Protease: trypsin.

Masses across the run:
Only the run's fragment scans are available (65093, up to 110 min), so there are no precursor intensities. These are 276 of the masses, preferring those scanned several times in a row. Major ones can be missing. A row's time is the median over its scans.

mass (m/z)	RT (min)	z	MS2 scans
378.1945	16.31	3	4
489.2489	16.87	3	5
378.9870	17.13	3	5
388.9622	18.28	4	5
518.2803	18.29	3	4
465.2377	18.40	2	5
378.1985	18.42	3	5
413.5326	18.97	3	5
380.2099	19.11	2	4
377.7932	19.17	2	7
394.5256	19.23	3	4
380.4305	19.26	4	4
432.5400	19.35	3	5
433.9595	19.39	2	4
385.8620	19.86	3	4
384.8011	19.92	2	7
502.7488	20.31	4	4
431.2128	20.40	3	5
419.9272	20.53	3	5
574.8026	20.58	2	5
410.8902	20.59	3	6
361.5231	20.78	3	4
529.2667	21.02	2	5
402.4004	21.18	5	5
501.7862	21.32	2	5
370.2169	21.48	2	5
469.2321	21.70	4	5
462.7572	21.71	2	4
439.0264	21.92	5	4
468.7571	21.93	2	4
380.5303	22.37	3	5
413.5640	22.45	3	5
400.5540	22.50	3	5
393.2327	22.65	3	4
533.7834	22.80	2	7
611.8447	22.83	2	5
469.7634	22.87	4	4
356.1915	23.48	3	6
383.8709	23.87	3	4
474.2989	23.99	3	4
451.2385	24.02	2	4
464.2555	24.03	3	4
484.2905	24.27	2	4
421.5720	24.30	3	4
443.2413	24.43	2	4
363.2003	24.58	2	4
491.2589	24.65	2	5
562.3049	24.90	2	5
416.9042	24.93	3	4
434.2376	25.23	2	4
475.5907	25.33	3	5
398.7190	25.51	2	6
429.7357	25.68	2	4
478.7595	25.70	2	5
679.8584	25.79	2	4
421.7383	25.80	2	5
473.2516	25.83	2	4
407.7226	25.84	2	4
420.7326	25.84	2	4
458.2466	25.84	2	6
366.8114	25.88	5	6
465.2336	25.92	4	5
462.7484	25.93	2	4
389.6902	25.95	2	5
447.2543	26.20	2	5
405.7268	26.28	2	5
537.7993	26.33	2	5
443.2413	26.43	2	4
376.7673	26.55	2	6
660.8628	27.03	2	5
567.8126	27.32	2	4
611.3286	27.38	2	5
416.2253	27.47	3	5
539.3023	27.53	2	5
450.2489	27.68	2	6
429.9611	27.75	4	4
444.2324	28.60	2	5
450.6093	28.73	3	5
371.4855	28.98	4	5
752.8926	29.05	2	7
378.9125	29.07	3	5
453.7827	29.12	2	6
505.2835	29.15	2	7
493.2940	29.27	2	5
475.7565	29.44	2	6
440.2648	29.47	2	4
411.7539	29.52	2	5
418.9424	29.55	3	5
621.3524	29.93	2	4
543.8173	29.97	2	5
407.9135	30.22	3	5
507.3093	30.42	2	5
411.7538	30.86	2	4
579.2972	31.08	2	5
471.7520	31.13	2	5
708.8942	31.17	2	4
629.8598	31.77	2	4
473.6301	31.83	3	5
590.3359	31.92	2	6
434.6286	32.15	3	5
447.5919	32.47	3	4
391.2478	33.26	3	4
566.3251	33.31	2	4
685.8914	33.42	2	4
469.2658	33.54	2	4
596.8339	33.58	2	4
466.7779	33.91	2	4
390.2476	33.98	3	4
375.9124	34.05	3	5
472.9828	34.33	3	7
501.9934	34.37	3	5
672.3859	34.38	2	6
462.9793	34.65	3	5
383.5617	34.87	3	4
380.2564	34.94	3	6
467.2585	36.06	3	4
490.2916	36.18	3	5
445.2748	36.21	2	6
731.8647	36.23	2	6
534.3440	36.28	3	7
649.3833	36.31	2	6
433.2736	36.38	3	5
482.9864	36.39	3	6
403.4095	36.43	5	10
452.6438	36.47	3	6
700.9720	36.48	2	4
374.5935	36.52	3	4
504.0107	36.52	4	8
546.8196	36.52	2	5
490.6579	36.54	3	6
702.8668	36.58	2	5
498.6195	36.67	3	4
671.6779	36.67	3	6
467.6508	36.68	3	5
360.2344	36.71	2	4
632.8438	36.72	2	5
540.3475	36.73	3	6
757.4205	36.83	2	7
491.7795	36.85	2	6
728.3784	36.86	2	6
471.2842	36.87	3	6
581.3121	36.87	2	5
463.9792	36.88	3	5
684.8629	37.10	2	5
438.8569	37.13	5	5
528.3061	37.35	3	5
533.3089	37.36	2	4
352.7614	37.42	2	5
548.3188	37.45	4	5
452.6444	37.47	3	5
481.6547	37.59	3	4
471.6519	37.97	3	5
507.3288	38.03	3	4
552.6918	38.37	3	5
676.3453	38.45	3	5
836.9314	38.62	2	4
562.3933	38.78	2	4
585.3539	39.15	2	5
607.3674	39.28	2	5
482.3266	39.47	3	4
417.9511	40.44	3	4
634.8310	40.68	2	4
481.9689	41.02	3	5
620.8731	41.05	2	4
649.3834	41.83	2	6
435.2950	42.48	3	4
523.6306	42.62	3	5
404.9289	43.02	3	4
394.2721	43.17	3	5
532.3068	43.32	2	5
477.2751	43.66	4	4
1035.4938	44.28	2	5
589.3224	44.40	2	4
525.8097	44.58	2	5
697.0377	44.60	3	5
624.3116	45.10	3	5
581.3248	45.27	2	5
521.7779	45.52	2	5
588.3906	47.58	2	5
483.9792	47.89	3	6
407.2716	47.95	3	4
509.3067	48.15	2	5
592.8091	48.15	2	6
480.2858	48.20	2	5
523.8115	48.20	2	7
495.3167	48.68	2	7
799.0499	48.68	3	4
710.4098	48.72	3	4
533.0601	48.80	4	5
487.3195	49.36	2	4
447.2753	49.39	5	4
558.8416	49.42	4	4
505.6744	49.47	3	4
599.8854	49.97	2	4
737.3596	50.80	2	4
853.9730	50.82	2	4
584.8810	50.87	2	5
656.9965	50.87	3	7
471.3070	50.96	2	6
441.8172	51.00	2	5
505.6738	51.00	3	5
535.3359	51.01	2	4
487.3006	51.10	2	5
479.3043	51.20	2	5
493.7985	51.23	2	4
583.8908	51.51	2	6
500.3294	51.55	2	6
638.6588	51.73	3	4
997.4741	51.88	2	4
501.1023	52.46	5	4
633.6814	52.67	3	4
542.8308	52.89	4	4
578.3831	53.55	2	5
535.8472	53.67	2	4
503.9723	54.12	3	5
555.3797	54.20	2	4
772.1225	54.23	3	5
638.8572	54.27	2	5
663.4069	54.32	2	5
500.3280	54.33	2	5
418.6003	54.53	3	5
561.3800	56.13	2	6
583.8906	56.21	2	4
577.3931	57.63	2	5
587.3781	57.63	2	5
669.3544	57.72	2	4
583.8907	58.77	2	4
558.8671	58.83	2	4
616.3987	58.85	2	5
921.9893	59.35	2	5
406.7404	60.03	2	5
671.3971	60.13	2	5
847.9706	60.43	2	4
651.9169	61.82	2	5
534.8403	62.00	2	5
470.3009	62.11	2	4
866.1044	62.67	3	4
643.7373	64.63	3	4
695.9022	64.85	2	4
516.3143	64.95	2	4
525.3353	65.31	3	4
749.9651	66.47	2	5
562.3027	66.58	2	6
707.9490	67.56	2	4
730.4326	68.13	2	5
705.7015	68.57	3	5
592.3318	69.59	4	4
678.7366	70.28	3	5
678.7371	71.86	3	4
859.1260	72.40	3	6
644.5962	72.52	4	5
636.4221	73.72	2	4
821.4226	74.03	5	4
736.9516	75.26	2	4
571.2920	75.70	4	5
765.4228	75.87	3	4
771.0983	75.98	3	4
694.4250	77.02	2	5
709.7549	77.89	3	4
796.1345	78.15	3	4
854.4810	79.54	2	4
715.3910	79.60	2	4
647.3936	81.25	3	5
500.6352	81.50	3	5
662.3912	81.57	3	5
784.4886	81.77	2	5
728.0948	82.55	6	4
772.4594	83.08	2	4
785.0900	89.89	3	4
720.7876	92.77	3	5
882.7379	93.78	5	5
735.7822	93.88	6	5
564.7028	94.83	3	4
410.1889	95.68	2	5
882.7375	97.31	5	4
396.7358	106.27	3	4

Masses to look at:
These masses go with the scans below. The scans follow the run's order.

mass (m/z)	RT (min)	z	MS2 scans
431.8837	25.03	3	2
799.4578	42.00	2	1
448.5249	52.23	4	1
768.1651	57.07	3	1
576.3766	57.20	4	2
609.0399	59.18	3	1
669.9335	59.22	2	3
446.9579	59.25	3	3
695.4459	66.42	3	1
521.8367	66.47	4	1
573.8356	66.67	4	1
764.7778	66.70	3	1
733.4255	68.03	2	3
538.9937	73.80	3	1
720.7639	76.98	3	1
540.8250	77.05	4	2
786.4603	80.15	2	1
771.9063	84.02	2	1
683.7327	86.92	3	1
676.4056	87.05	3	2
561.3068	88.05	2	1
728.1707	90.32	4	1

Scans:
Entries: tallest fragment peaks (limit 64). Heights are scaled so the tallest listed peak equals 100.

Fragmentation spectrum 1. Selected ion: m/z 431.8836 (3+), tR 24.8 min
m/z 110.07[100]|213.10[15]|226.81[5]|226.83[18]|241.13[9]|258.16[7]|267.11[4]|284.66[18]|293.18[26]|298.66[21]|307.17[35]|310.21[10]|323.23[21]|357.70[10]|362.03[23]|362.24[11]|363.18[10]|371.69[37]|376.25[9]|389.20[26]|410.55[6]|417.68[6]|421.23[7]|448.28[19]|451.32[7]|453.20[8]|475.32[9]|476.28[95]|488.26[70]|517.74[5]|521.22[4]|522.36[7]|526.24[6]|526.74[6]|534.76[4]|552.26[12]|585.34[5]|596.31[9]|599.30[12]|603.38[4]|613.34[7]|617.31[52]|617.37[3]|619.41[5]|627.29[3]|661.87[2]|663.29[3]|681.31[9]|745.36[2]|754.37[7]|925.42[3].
First choice: [+304.2071]-GNHEVMM[+15.9949]R (confidence 60%); alternatively [+304.2071]-GNHEVM[+15.9949]MR (confidence 35%)
Explained peaks (top candidate): 110.07 [imm H]; 476.28 [b2]; 488.26 [y4-CH4SO]; 617.31 [y5-CH4SO]; 371.69 [b4++]; 307.17 [b3++]; 389.20 [y3-CH4SO]; 298.66 [b3-NH3++]; 448.28 [a2]; 552.26 [y4]; 362.24 [b1]; 363.18 [b4-NH3++]; 596.31 [b3-NH3]; 681.31 [y5]; 453.20 [y3]; 613.34 [b3]; 754.37 [y6-CH4SO]; 421.23 [b5++]; 258.16 [y2-CH4SO]; 410.55 [prec-CH4SO+++]; 585.34 [a3]; 267.11 [int HE]; 663.29 [y5-H2O]

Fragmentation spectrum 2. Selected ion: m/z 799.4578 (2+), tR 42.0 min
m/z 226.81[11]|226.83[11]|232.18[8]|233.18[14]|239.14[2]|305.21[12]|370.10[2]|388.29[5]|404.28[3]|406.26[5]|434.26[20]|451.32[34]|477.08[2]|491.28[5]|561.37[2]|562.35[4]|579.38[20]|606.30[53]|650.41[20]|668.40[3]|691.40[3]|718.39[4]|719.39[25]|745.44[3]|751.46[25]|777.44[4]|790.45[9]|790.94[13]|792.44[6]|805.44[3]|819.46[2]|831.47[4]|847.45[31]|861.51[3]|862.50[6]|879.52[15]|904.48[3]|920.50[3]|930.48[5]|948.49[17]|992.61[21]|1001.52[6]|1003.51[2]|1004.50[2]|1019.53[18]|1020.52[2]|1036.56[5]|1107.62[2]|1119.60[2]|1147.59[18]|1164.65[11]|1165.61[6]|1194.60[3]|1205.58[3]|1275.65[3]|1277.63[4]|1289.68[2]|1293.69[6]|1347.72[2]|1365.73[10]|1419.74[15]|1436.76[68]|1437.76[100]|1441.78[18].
First choice: [+304.2071]-EGDIQTAQK[+304.2071] (confidence 99%)
Explained peaks: 606.30 [b3]; 451.32 [y1]; 847.45 [b5]; 751.46 [y4]; 719.39 [b4]; 992.61 [y6]; 579.38 [y2]; 434.26 [b1]; 650.41 [y3]; 1147.59 [b8]; 1019.53 [b7]; 948.49 [b6]; 879.52 [y5]; 790.94 [prec-NH3++]; 305.21 [tag ion]; 1164.65 [y8]; 790.45 [prec-H2O++]; 862.50 [y5-NH3]; 1001.52 [b7-H2O]; 491.28 [b2]; 406.26 [a1]; 930.48 [b6-H2O]; 562.35 [y2-NH3]; 861.51 [y5-H2O]; 920.50 [a6]; 1119.60 [a8]; 819.46 [a5]; 561.37 [y2-H2O]; 1107.62 [y7]

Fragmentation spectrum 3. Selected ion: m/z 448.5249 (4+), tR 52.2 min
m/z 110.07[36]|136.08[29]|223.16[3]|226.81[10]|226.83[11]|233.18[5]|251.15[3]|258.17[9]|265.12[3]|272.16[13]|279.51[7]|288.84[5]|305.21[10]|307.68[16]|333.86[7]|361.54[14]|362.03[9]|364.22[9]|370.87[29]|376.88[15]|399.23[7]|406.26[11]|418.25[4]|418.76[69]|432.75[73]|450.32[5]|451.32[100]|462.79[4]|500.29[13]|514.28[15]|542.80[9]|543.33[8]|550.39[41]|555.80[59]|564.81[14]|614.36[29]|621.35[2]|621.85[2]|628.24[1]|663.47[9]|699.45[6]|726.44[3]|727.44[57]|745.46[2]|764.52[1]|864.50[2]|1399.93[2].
First choice: [+304.2071]-THALHYTLVK[+304.2071] (confidence 99%)
Explained peaks: 451.32 [y1]; 432.75 [b5++]; 555.80 [b7-H2O++]; 727.44 [b4]; 550.39 [y2]; 110.07 [imm H]; 614.36 [b3]; 136.08 [imm Y]; 307.68 [b3++]; 376.88 [b7+++]; 514.28 [b6++]; 564.81 [b7++]; 272.16 [b2++]; 406.26 [b1]; 305.21 [tag ion]; 663.47 [y3]; 364.22 [b4++]; 543.33 [b2]; 699.45 [a4]; 288.84 [b5+++]; 223.16 [int LH-CO]; 265.12 [int YT]; 251.15 [int LH]; 864.50 [b5]; 621.85 [b8++ M+1]; 621.35 [b8++]; 764.52 [y4]

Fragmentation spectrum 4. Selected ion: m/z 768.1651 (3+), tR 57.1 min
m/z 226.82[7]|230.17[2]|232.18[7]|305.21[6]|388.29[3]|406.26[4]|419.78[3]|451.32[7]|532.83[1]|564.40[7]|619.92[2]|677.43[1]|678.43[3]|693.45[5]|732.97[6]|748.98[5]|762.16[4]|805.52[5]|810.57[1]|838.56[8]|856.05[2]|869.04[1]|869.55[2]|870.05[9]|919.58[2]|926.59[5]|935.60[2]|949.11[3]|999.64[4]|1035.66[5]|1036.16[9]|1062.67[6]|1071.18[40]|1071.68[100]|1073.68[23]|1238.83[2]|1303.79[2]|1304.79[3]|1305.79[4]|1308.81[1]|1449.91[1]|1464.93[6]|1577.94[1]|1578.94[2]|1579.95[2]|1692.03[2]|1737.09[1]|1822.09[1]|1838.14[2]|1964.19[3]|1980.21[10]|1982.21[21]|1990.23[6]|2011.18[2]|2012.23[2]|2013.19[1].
First choice: [+304.2071]-TK[+304.2071]PEK[+304.2071]LELK[+304.2071] (confidence 99%)
Explained peaks: 870.05 [b7++]; 838.56 [b2]; 451.32 [y1]; 564.40 [y2]; 1464.93 [y7]; 732.97 [y7++]; 305.21 [tag ion]; 693.45 [y3]; 748.98 [b5++]; 805.52 [b6++]; 926.59 [b8++]; 762.16 [prec-H2O+++]; 406.26 [b1]; 949.11 [y8++]; 419.78 [b2++]; 1238.83 [y5]; 619.92 [y5++]; 810.57 [a2]; 532.83 [b4++]

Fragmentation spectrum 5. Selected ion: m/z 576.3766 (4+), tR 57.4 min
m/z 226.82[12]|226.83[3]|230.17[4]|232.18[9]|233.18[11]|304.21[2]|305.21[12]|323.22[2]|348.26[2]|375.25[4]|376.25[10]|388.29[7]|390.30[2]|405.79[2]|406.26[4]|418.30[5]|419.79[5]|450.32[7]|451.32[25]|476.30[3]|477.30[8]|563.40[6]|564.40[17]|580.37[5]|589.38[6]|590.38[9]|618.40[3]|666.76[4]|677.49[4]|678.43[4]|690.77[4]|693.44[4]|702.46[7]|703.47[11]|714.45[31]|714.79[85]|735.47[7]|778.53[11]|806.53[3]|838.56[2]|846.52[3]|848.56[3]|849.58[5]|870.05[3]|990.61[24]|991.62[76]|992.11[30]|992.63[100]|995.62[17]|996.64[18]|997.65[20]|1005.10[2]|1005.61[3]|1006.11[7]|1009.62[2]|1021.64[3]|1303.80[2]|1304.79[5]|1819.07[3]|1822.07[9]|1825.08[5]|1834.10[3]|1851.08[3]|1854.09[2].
Same neutral mass as scan 4, in a different charge state and at about the same time. Recurring here: that scan's b1, b2, b2++, b7++, y1, y2 and y3.
First choice: [+304.2071]-TK[+304.2071]PEK[+304.2071]LELK[+304.2071] (confidence 90%)
Explained peaks: 451.32 [y1]; 564.40 [y2]; 305.21 [tag ion]; 419.79 [b2++]; 580.37 [b7+++]; 693.44 [y3]; 406.26 [b1]; 806.53 [y4]; 870.05 [b7++]; 838.56 [b2]

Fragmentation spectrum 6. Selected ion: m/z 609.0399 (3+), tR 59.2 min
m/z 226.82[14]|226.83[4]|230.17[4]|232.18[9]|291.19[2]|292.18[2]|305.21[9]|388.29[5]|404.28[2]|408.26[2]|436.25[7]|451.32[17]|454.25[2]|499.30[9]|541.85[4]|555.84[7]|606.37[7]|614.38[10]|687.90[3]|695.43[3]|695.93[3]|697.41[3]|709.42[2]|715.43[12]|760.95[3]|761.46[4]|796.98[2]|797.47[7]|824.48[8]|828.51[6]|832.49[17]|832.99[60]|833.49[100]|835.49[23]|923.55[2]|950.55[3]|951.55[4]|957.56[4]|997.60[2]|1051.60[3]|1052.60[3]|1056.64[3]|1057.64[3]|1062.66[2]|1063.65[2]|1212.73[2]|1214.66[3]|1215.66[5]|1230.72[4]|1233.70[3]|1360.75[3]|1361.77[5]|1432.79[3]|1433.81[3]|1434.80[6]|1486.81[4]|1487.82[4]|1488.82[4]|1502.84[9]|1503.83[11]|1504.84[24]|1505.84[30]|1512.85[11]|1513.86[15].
First choice: [+304.2071]-MK[+304.2071]ELTYK[+304.2071] (confidence 99%)
Explained peaks: 451.32 [y1]; 715.43 [y3]; 614.38 [y2]; 305.21 [tag ion]; 499.30 [b3++]; 606.37 [b5++]; 436.25 [b1]; 555.84 [b4++]; 828.51 [y4]; 957.56 [y5]; 695.93 [y6++ M+1]; 687.90 [b6++]; 695.43 [y6++]; 997.60 [b3]; 408.26 [a1]

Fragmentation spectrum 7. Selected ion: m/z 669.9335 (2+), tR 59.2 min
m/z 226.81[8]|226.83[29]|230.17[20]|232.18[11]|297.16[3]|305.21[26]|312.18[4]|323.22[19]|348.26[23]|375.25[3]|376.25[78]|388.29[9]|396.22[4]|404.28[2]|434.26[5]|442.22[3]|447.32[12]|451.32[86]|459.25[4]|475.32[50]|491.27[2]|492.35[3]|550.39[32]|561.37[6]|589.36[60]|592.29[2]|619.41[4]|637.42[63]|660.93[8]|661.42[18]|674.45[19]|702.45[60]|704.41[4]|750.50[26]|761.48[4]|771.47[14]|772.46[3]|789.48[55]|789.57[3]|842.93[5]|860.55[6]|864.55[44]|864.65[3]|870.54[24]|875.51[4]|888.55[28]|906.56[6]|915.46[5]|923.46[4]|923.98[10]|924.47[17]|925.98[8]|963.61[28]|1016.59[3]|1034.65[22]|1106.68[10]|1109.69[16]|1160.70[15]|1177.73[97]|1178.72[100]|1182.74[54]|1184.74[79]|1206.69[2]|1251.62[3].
First choice: [+304.2071]-AVNLSVK[+304.2071] (confidence 99%)
Explained peaks: 451.32 [y1]; 376.25 [b1]; 637.42 [y3]; 589.36 [b3]; 702.45 [b4]; 789.48 [b5]; 475.32 [b2]; 864.55 [y5]; 550.39 [y2]; 888.55 [b6]; 963.61 [y6]; 750.50 [y4]; 305.21 [tag ion]; 870.54 [b6-H2O]; 348.26 [a1]; 674.45 [a4]; 661.42 [prec-NH3++]; 771.47 [b5-H2O]; 447.32 [a2]; 660.93 [prec-H2O++]; 860.55 [a6]; 561.37 [a3]; 619.41 [y3-H2O]; 761.48 [a5]

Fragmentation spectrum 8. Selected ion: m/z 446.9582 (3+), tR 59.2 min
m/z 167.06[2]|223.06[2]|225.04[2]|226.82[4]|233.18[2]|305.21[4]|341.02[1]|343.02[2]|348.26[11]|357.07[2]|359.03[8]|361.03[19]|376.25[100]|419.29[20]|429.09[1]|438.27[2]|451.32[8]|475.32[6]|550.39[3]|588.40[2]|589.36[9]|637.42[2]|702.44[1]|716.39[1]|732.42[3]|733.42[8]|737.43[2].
Same neutral mass as scan 7, at another charge and at about the same time. Shared peaks include scan 7's b1, b2, b3, b4, y1, y2 and y3.
First choice: [+304.2071]-AVNLSVK[+304.2071] (confidence 99%)
Explained peaks: 376.25 [b1]; 348.26 [a1]; 589.36 [b3]; 451.32 [y1]; 475.32 [b2]; 305.21 [tag ion]; 550.39 [y2]; 637.42 [y3]; 702.44 [b4]

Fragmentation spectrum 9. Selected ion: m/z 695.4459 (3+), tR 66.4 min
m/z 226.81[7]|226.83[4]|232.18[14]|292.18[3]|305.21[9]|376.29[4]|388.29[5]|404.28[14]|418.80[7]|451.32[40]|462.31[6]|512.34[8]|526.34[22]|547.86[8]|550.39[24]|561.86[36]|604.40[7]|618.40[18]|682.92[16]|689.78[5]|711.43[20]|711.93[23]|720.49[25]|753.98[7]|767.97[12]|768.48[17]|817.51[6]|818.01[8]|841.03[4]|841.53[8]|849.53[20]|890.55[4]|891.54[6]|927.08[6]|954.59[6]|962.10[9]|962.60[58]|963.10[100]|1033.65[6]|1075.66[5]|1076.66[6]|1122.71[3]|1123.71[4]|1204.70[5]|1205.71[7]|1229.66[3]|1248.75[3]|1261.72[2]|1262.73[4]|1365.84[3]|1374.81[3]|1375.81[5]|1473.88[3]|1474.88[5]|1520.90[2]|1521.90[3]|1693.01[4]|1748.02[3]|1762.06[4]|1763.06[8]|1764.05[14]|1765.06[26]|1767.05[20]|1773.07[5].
First choice: [+304.2071]-VK[+304.2071]SQAIEGLVK[+304.2071] (confidence 99%)
Explained peaks: 451.32 [y1]; 561.86 [b5++]; 720.49 [y4]; 550.39 [y2]; 711.93 [b8++ M+1]; 526.34 [b4++]; 711.43 [b8++]; 849.53 [y5]; 618.40 [b6++]; 768.48 [b9++ M+1]; 682.92 [b7++]; 404.28 [b1]; 767.97 [b9++]; 305.21 [tag ion]; 818.01 [b10++ M+1]; 841.53 [y10++ M+1]; 418.80 [b2++]; 817.51 [b10++]; 1033.65 [y7]; 462.31 [b3++]; 689.78 [prec-NH3+++]; 841.03 [y10++]; 376.29 [a1]; 1123.71 [b5 M+1]; 1248.75 [y9]; 1122.71 [b5]

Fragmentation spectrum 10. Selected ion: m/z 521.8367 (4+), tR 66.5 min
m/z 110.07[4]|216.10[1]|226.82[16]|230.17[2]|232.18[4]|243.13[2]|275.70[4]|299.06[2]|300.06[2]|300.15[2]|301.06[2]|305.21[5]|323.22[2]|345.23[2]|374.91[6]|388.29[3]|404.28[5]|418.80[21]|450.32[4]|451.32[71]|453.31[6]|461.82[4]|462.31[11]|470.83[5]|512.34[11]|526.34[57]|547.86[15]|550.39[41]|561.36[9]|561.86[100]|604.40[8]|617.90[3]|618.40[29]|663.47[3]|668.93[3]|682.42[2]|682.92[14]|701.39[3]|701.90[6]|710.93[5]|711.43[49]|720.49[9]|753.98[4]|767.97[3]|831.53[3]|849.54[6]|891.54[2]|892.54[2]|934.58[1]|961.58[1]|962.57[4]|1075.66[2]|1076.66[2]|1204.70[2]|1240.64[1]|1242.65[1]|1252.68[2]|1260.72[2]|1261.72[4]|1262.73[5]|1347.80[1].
The same neutral mass as scan 9, at another charge and at about the same time. The peaks in common include scan 9's b6++, b7++, b8++, b9++, y1, y2, y4 and y5.
First choice: [+304.2071]-VK[+304.2071]SQAIEGLVK[+304.2071] (confidence 99%)
Explained peaks: 561.86 [b5++]; 451.32 [y1]; 526.34 [b4++]; 711.43 [b8++]; 550.39 [y2]; 618.40 [b6++]; 418.80 [b2++]; 682.92 [b7++]; 462.31 [b3++]; 720.49 [y4]; 453.31 [b3-H2O++]; 849.54 [y5]; 305.21 [tag ion]; 404.28 [b1]; 275.70 [y2++]; 767.97 [b9++]; 663.47 [y3]; 831.53 [y5-H2O]; 300.15 [int IEG]; 243.13 [int IE]; 216.10 [int SQ]; 1347.80 [b7-NH3]

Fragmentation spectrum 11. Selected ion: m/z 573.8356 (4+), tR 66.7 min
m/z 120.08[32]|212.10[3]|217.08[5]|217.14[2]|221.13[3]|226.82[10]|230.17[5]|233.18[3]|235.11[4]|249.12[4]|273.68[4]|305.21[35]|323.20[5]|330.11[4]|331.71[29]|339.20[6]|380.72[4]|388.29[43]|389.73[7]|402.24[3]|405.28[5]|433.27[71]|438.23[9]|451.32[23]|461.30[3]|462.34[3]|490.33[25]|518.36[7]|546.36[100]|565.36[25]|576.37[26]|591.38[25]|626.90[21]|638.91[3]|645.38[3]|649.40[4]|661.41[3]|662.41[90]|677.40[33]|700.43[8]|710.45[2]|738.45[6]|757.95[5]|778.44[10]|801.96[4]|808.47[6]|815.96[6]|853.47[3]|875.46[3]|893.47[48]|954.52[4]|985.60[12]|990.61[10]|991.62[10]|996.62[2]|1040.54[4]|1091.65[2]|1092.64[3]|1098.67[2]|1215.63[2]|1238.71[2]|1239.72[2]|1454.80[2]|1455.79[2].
First choice: [+304.2071]-QLMTDFTGK[+304.2071]PNK[+304.2071] (confidence 99%)
Explained peaks: 546.36 [b2]; 662.41 [y3]; 433.27 [b1]; 893.47 [b5]; 305.21 [tag ion]; 677.40 [b3]; 120.08 [imm F]; 331.71 [y3++]; 576.37 [y5++]; 490.33 [int GK[+304.2071]]; 591.38 [int TGK[+304.2071]]; 565.36 [y2]; 451.32 [y1]; 626.90 [y6++]; 778.44 [b4]; 700.43 [y7++]; 518.36 [a2]; 738.45 [int FTGK[+304.2071]]; 808.47 [y9++]; 815.96 [b9++]; 323.20 [y3-NH3++]; 757.95 [y8++]; 405.28 [a1]; 217.08 [int TD]; 649.40 [a3]; 1040.54 [b6]; 249.12 [int FT]; 462.34 [int GK[+304.2071]-CO]; 875.46 [b5-H2O]; 645.38 [y3-NH3]; 221.13 [int FT-CO]; 212.10 [int PN]

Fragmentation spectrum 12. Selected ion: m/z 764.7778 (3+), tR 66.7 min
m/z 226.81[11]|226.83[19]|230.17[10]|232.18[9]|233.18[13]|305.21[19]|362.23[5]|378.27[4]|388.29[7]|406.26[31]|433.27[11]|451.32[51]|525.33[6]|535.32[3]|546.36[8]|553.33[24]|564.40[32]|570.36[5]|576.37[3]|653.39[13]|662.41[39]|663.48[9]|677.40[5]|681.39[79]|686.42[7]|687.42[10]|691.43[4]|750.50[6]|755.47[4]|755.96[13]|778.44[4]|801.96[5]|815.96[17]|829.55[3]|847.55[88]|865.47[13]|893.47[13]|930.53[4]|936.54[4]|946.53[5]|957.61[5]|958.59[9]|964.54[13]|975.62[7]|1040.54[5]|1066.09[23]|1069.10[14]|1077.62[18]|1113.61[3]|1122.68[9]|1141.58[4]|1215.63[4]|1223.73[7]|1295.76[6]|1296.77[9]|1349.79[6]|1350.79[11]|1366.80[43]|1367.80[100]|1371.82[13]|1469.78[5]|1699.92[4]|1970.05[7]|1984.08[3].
The same neutral mass as scan 11, at another charge and at about the same time. The peaks in common include scan 11's b3, b4, b5, b6, b9++, y1, y3 and y5++.
First choice: [+304.2071]-QLMTDFTGK[+304.2071]PNK[+304.2071] (confidence 99%)
Explained peaks: 451.32 [y1]; 662.41 [y3]; 305.21 [tag ion]; 815.96 [b9++]; 865.47 [y10-NH3++]; 893.47 [b5]; 433.27 [b1]; 546.36 [b2]; 677.40 [b3]; 1040.54 [b6]; 778.44 [b4]; 930.53 [y11++]; 691.43 [y7-H2O++]; 1141.58 [b7]; 576.37 [y5++]
Likely interfering peptide: [+304.2071]-TFQPSVLK[+304.2071] [z=2] - 553.33 [b2]; 564.40 [y2]; 663.48 [y3]; 681.39 [b3]; 750.50 [y4]; 847.55 [y5]; 964.54 [b6]; 975.62 [y6]; 1077.62 [b7]; 1122.68 [y7]

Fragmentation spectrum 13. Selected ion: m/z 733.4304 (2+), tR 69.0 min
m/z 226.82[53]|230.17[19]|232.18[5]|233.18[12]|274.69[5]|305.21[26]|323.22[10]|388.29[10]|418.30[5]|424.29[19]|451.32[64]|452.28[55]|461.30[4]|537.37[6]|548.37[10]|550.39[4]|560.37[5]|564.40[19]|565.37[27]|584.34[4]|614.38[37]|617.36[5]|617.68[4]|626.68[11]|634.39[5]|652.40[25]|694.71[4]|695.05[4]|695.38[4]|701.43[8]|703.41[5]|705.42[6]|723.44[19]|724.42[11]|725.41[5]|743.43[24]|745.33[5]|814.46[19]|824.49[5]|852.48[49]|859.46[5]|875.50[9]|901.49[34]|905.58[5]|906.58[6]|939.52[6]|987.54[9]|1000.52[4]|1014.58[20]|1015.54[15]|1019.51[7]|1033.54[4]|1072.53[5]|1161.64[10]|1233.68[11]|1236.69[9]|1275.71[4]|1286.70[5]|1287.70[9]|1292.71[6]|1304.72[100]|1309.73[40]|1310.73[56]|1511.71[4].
First choice: [+304.2071]-FLSAEYK[+304.2071] (confidence 99%)
Explained peaks: 451.32 [y1]; 452.28 [b1]; 852.48 [b5]; 614.38 [y2]; 901.49 [y5]; 565.37 [b2]; 305.21 [tag ion]; 652.40 [b3]; 743.43 [y3]; 1014.58 [y6]; 424.29 [a1]; 723.44 [b4]; 814.46 [y4]; 1015.54 [b6]; 724.42 [prec-H2O++]; 987.54 [a6]; 537.37 [a2]; 705.42 [b4-H2O]; 824.49 [a5]; 634.39 [b3-H2O]; 725.41 [y3-H2O]

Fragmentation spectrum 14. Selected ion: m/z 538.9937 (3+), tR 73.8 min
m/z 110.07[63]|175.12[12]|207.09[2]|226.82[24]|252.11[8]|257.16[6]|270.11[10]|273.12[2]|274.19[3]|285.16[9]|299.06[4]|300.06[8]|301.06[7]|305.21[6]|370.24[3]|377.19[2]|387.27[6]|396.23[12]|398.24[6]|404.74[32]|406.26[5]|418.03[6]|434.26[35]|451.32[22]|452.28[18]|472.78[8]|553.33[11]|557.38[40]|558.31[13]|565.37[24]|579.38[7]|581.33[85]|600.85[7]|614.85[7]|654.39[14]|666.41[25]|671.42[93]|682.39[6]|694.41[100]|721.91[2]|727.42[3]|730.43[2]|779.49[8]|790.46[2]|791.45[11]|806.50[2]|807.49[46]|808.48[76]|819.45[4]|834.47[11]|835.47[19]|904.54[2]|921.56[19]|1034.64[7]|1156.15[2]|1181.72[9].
First choice: [+304.2071]-EFLIHNGLLVR (confidence 99%)
Explained peaks: 694.41 [b3]; 671.42 [y6]; 581.33 [b2]; 808.48 [y7]; 110.07 [imm H]; 807.49 [b4]; 557.38 [y5]; 434.26 [b1]; 404.74 [y7++]; 666.41 [a3]; 921.56 [y8]; 654.39 [y6-NH3]; 558.31 [b7++]; 396.23 [y7-NH3++]; 175.12 [y1]; 791.45 [y7-NH3]; 553.33 [a2]; 1181.72 [y10]; 285.16 [int NGL]; 472.78 [b5++]; 252.11 [int HN]; 779.49 [a4]; 1034.64 [y9]; 614.85 [b8++]; 398.24 [int NGLL]; 387.27 [y3]; 257.16 [y2-NH3]; 305.21 [tag ion]; 406.26 [a1]; 370.24 [y3-NH3]; 274.19 [y2]; 904.54 [y8-NH3]

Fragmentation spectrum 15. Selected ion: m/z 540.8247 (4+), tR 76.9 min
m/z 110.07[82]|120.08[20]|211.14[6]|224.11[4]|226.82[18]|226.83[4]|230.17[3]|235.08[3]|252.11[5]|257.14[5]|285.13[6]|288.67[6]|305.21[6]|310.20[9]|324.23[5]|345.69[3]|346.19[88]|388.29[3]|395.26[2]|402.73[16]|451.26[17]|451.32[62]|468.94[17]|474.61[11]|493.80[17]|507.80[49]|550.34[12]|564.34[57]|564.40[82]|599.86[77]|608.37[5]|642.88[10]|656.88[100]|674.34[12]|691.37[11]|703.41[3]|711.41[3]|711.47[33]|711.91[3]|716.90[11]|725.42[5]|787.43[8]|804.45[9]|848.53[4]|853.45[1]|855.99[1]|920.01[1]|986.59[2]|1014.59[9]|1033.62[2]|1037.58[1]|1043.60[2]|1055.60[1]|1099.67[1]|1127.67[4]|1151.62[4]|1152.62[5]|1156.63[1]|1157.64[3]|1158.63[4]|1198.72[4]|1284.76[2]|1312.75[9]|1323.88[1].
First choice: [+304.2071]-RDDIPLLANHFLK[+304.2071] (confidence 99%)
Explained peaks: 656.88 [b9++]; 346.19 [b3++]; 564.40 [y2]; 110.07 [imm H]; 599.86 [b8++]; 451.32 [y1]; 564.34 [b7++]; 507.80 [b6++]; 711.47 [y3]; 120.08 [imm F]; 451.26 [b5++]; 402.73 [b4++]; 674.34 [b3-NH3]; 716.90 [b10-NH3++]; 691.37 [b3]; 1014.59 [b6]; 804.45 [b4]; 1312.75 [b9]; 787.43 [b4-NH3]; 288.67 [b2++]; 305.21 [tag ion]; 211.14 [int IP]; 285.13 [int HF]; 725.42 [b10++]; 324.23 [int IPL]; 252.11 [int NH]; 257.14 [int HF-CO]; 1198.72 [b8]; 1127.67 [b7]; 224.11 [int NH-CO]; 848.53 [y4]; 395.26 [int PLLA]; 1033.62 [y6]; 1284.76 [a9]

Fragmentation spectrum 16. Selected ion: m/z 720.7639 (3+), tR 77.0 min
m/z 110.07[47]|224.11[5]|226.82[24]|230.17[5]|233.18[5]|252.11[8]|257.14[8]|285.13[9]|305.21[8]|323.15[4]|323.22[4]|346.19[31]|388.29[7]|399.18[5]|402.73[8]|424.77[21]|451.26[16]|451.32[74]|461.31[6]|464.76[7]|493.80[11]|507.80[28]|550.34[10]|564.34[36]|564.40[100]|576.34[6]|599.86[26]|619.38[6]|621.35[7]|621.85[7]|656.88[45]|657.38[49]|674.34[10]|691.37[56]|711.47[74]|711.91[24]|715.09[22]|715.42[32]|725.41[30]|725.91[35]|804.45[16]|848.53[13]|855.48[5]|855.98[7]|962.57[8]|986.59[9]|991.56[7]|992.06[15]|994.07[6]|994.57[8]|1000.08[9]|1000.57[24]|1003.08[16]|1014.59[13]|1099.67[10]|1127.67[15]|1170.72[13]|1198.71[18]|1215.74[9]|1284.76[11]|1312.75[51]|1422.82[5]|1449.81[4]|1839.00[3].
The same neutral mass as scan 15, in a different charge state and at about the same time. Recurring here: scan 15's b8++, b9, b9++, b10++, y1, y2, y3 and y4.
First choice: [+304.2071]-RDDIPLLANHFLK[+304.2071] (confidence 99%)
Explained peaks: 564.40 [y2]; 711.47 [y3]; 451.32 [y1]; 691.37 [b3]; 1312.75 [b9]; 657.38 [b9++ M+1]; 110.07 [imm H]; 656.88 [b9++]; 564.34 [b7++]; 725.91 [b10++ M+1]; 715.42 [prec-NH3+++ M+1]; 346.19 [b3++]; 725.41 [b10++]; 507.80 [b6++]; 599.86 [b8++]; 715.09 [prec-NH3+++]; 424.77 [y4++]; 1198.71 [b8]; 451.26 [b5++]; 804.45 [b4]; 1127.67 [b7]; 1014.59 [b6]; 848.53 [y4]; 1170.72 [a8]; 1284.76 [a9]; 674.34 [b3-NH3]; 1099.67 [a7]; 986.59 [a6]; 285.13 [int HF]; 252.11 [int NH]; 402.73 [b4++]; 962.57 [y5]; 305.21 [tag ion]; 257.14 [int HF-CO]; 855.98 [b12++ M+1]; 461.31 [b1]; 576.34 [b2]; 399.18 [int NHF]; 855.48 [b12++]; 224.11 [int NH-CO]; 323.15 [int ANH]; 1449.81 [b10]

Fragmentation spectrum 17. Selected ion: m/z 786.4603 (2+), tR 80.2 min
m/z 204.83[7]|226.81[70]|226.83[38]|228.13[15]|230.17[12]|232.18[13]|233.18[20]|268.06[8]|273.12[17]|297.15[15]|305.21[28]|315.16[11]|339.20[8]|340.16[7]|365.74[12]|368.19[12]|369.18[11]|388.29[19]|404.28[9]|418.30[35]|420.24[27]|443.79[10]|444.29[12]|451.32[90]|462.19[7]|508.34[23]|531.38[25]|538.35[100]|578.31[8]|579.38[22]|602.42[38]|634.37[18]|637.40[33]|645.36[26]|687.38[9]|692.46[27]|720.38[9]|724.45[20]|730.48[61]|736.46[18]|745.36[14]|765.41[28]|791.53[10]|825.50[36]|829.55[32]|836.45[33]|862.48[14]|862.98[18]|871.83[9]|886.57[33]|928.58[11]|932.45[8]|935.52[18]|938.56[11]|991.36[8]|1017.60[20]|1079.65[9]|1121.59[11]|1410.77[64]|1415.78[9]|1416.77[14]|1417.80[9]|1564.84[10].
First choice: [+304.2071]-DLTMAVWK[+304.2071] (confidence 99%)
Explained peaks: 451.32 [y1]; 637.40 [y2]; 836.45 [b5]; 305.21 [tag ion]; 765.41 [b4]; 420.24 [b1]; 736.46 [y3]; 634.37 [b3]; 935.52 [b6]; 938.56 [y5]; 1121.59 [b7]

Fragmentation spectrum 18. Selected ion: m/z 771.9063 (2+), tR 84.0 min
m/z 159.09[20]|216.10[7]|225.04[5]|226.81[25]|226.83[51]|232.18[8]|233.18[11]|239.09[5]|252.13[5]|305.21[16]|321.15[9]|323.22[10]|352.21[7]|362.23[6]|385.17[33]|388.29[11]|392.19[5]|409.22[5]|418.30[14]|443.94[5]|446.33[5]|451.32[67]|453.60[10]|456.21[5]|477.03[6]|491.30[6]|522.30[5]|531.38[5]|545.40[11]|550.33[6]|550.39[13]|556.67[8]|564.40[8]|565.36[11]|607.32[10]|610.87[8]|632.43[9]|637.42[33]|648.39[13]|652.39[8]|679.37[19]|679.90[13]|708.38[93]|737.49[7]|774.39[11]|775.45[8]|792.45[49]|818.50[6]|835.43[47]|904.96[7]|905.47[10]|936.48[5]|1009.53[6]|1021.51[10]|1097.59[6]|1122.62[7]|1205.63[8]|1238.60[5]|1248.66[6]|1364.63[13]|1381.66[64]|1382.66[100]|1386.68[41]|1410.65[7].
First choice: [+304.2071]-GMNLDWLAYR (confidence 99%)
Explained peaks: 708.38 [y5]; 835.43 [b5]; 159.09 [imm W]; 305.21 [tag ion]; 1021.51 [b6]; 607.32 [b3]; 321.15 [y2-NH3]; 1205.63 [b8]; 362.23 [b1]; 409.22 [y3]; 522.30 [y4]; 392.19 [y3-NH3]; 936.48 [y7]

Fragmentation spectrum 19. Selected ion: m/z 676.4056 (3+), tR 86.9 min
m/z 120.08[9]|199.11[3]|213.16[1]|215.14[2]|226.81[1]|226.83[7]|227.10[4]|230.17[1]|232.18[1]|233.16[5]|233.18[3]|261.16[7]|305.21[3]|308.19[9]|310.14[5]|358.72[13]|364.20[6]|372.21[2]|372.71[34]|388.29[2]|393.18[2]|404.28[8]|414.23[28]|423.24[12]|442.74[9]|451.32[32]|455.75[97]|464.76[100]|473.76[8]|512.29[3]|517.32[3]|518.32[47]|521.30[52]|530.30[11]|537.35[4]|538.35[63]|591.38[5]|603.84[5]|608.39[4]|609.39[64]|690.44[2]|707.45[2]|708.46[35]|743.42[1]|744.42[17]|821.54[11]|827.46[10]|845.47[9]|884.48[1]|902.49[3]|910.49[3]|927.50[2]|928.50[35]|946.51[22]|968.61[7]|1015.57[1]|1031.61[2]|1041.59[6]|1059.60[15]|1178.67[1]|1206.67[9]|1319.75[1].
First choice: [+304.2071]-VNPETTLFLVASK[+304.2071] (confidence 99%)
Explained peaks: 609.39 [y3]; 538.35 [y2]; 518.32 [b2]; 708.46 [y4]; 928.50 [b6-H2O]; 451.32 [y1]; 946.51 [b6]; 744.42 [b4]; 1059.60 [b7]; 821.54 [y5]; 827.46 [b5-H2O]; 1206.67 [b8]; 120.08 [imm F]; 845.47 [b5]; 404.28 [b1]; 968.61 [y6]; 261.16 [int LF]; 1041.59 [b7-H2O]; 233.16 [int LF-CO]; 591.38 [y3-H2O]; 227.10 [int PE]; 305.21 [tag ion]; 199.11 [int PE-CO]; 690.44 [y4-H2O]; 215.14 [int TL]; 1031.61 [a7]; 213.16 [int LV]; 1319.75 [b9]; 1178.67 [a8]

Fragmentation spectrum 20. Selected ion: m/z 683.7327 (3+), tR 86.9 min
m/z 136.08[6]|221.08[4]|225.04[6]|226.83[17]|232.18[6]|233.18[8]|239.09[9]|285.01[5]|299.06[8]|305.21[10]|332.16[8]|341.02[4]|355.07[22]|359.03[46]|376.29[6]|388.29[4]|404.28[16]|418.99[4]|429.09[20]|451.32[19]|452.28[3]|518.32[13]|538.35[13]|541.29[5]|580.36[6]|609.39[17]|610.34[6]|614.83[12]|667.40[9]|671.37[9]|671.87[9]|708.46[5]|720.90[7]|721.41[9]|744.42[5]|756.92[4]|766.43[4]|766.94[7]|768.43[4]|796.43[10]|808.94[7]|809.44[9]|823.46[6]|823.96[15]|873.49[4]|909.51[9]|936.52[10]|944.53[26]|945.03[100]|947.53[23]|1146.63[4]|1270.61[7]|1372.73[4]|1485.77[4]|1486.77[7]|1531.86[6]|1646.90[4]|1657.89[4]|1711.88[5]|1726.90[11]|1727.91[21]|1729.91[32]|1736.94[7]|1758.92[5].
First choice: [+304.2071]-VNPETTLFLVASK[+304.2071] with a sodium ion in place of a proton (+21.982 Da); the site is not settled (confidence 40%)
Explained peaks: 451.32 [y1]; 609.39 [y3]; 404.28 [b1]; 518.32 [b2]; 538.35 [y2]; 305.21 [tag ion]; 766.94 [y11++ M+1]; 1531.86 [y11]; 376.29 [a1]; 823.46 [y12++]; 708.46 [y4]; 766.43 [y11++]

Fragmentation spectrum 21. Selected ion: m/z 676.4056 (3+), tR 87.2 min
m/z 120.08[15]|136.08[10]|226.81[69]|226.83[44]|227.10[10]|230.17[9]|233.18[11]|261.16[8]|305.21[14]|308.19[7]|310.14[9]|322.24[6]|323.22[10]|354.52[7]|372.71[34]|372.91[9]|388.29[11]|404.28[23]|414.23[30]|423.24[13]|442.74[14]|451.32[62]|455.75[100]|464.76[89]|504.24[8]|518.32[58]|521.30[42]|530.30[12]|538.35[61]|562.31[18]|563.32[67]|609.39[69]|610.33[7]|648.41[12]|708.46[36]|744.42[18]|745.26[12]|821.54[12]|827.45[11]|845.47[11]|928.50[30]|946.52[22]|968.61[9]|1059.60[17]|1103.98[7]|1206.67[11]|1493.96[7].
Same precursor as scan 19 and at about the same time. Recurring here: scan 19's b7, b8, y1, y2, y3, y4, y5 and y6.
First choice: [+304.2071]-VNPETTLFLVASK[+304.2071] (confidence 99%)
Explained peaks: 609.39 [y3]; 451.32 [y1]; 538.35 [y2]; 518.32 [b2]; 708.46 [y4]; 928.50 [b6-H2O]; 404.28 [b1]; 946.52 [b6]; 744.42 [b4]; 1059.60 [b7]; 120.08 [imm F]; 305.21 [tag ion]; 821.54 [y5]; 845.47 [b5]; 827.45 [b5-H2O]; 1206.67 [b8]; 968.61 [y6]

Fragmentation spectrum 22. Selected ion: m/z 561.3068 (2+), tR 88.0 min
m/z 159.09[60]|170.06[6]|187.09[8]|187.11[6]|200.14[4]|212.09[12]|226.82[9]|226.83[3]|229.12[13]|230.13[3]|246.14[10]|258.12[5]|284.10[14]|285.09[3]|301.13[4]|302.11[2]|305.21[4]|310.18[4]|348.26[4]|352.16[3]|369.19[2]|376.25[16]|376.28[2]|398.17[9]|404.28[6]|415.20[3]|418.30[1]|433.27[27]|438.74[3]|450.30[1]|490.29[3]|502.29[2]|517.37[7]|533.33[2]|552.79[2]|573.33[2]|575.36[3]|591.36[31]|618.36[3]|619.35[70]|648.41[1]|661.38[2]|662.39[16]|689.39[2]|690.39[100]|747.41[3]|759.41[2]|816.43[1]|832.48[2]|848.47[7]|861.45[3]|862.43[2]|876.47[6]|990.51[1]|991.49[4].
First choice: [+304.2071]-AGWAWNL (confidence 99%)
Explained peaks: 690.39 [b4]; 619.35 [b3]; 159.09 [imm W]; 591.36 [a3]; 433.27 [b2]; 376.25 [b1]; 662.39 [a4]; 229.12 [y2-NH3]; 246.14 [y2]; 848.47 [a5]; 876.47 [b5]; 258.12 [int WA]; 305.21 [tag ion]; 348.26 [a1]; 301.13 [int WN]; 415.20 [y3-NH3]; 230.13 [int WA-CO]; 552.79 [prec-NH3++]; 990.51 [b6]

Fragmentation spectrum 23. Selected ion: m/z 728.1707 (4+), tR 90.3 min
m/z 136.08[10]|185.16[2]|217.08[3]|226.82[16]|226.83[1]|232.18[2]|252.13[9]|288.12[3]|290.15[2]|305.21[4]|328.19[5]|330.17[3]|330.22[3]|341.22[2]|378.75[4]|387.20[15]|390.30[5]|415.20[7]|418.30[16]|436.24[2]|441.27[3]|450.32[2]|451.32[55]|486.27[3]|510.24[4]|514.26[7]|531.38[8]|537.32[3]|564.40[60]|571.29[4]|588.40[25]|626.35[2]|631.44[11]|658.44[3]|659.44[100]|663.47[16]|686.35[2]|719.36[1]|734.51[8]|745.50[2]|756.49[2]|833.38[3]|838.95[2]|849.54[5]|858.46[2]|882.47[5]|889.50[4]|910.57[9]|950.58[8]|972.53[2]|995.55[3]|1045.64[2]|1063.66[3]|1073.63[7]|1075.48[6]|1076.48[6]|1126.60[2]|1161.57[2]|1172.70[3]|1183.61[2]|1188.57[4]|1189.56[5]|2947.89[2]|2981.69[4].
First choice: [+304.2071]-LIGAPPGYVGFDQGGLLTDAVIK[+304.2071] (confidence 99%)
Explained peaks: 659.44 [b4]; 564.40 [y2]; 451.32 [y1]; 588.40 [b3]; 418.30 [b1]; 663.47 [y3]; 631.44 [a4]; 136.08 [imm Y]; 252.13 [int PPG]; 910.57 [b7]; 531.38 [b2]; 734.51 [y4]; 950.58 [y6]; 415.20 [int PPGY]; 1073.63 [b8]; 514.26 [int PPGYV]; 390.30 [a1]; 849.54 [y5]; 571.29 [int PPGYVG]; 305.21 [tag ion]; 1172.70 [b9]; 288.12 [int TDA]; 1063.66 [y7]; 217.08 [int TD]; 330.17 [int LTD]; 756.49 [b5]; 341.22 [int GGLL]; 1045.64 [a8]

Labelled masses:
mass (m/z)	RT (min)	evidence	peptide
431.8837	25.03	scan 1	[+304.2071]-GNHEVMM[+15.9949]R (site uncertain)
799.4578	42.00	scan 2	[+304.2071]-EGDIQTAQK[+304.2071]
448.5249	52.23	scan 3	[+304.2071]-THALHYTLVK[+304.2071]
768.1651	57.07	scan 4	[+304.2071]-TK[+304.2071]PEK[+304.2071]LELK[+304.2071]
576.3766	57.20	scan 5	[+304.2071]-TK[+304.2071]PEK[+304.2071]LELK[+304.2071]
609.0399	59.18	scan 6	[+304.2071]-MK[+304.2071]ELTYK[+304.2071]
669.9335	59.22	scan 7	[+304.2071]-AVNLSVK[+304.2071]
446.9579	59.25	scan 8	[+304.2071]-AVNLSVK[+304.2071]
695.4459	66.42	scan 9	[+304.2071]-VK[+304.2071]SQAIEGLVK[+304.2071]
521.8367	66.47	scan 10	[+304.2071]-VK[+304.2071]SQAIEGLVK[+304.2071]
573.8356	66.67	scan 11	[+304.2071]-QLMTDFTGK[+304.2071]PNK[+304.2071]
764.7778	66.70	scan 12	[+304.2071]-QLMTDFTGK[+304.2071]PNK[+304.2071]
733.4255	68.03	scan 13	[+304.2071]-FLSAEYK[+304.2071]
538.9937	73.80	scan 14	[+304.2071]-EFLIHNGLLVR
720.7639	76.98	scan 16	[+304.2071]-RDDIPLLANHFLK[+304.2071]
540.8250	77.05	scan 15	[+304.2071]-RDDIPLLANHFLK[+304.2071]
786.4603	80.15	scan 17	[+304.2071]-DLTMAVWK[+304.2071]
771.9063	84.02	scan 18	[+304.2071]-GMNLDWLAYR
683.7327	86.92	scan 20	[+304.2071]-VNPETTLFLVASK[+304.2071] + a sodium ion in place of a proton (+21.982 Da) (site open) (only a guess)
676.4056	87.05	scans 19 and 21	[+304.2071]-VNPETTLFLVASK[+304.2071]
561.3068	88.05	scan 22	[+304.2071]-AGWAWNL
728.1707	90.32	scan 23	[+304.2071]-LIGAPPGYVGFDQGGLLTDAVIK[+304.2071]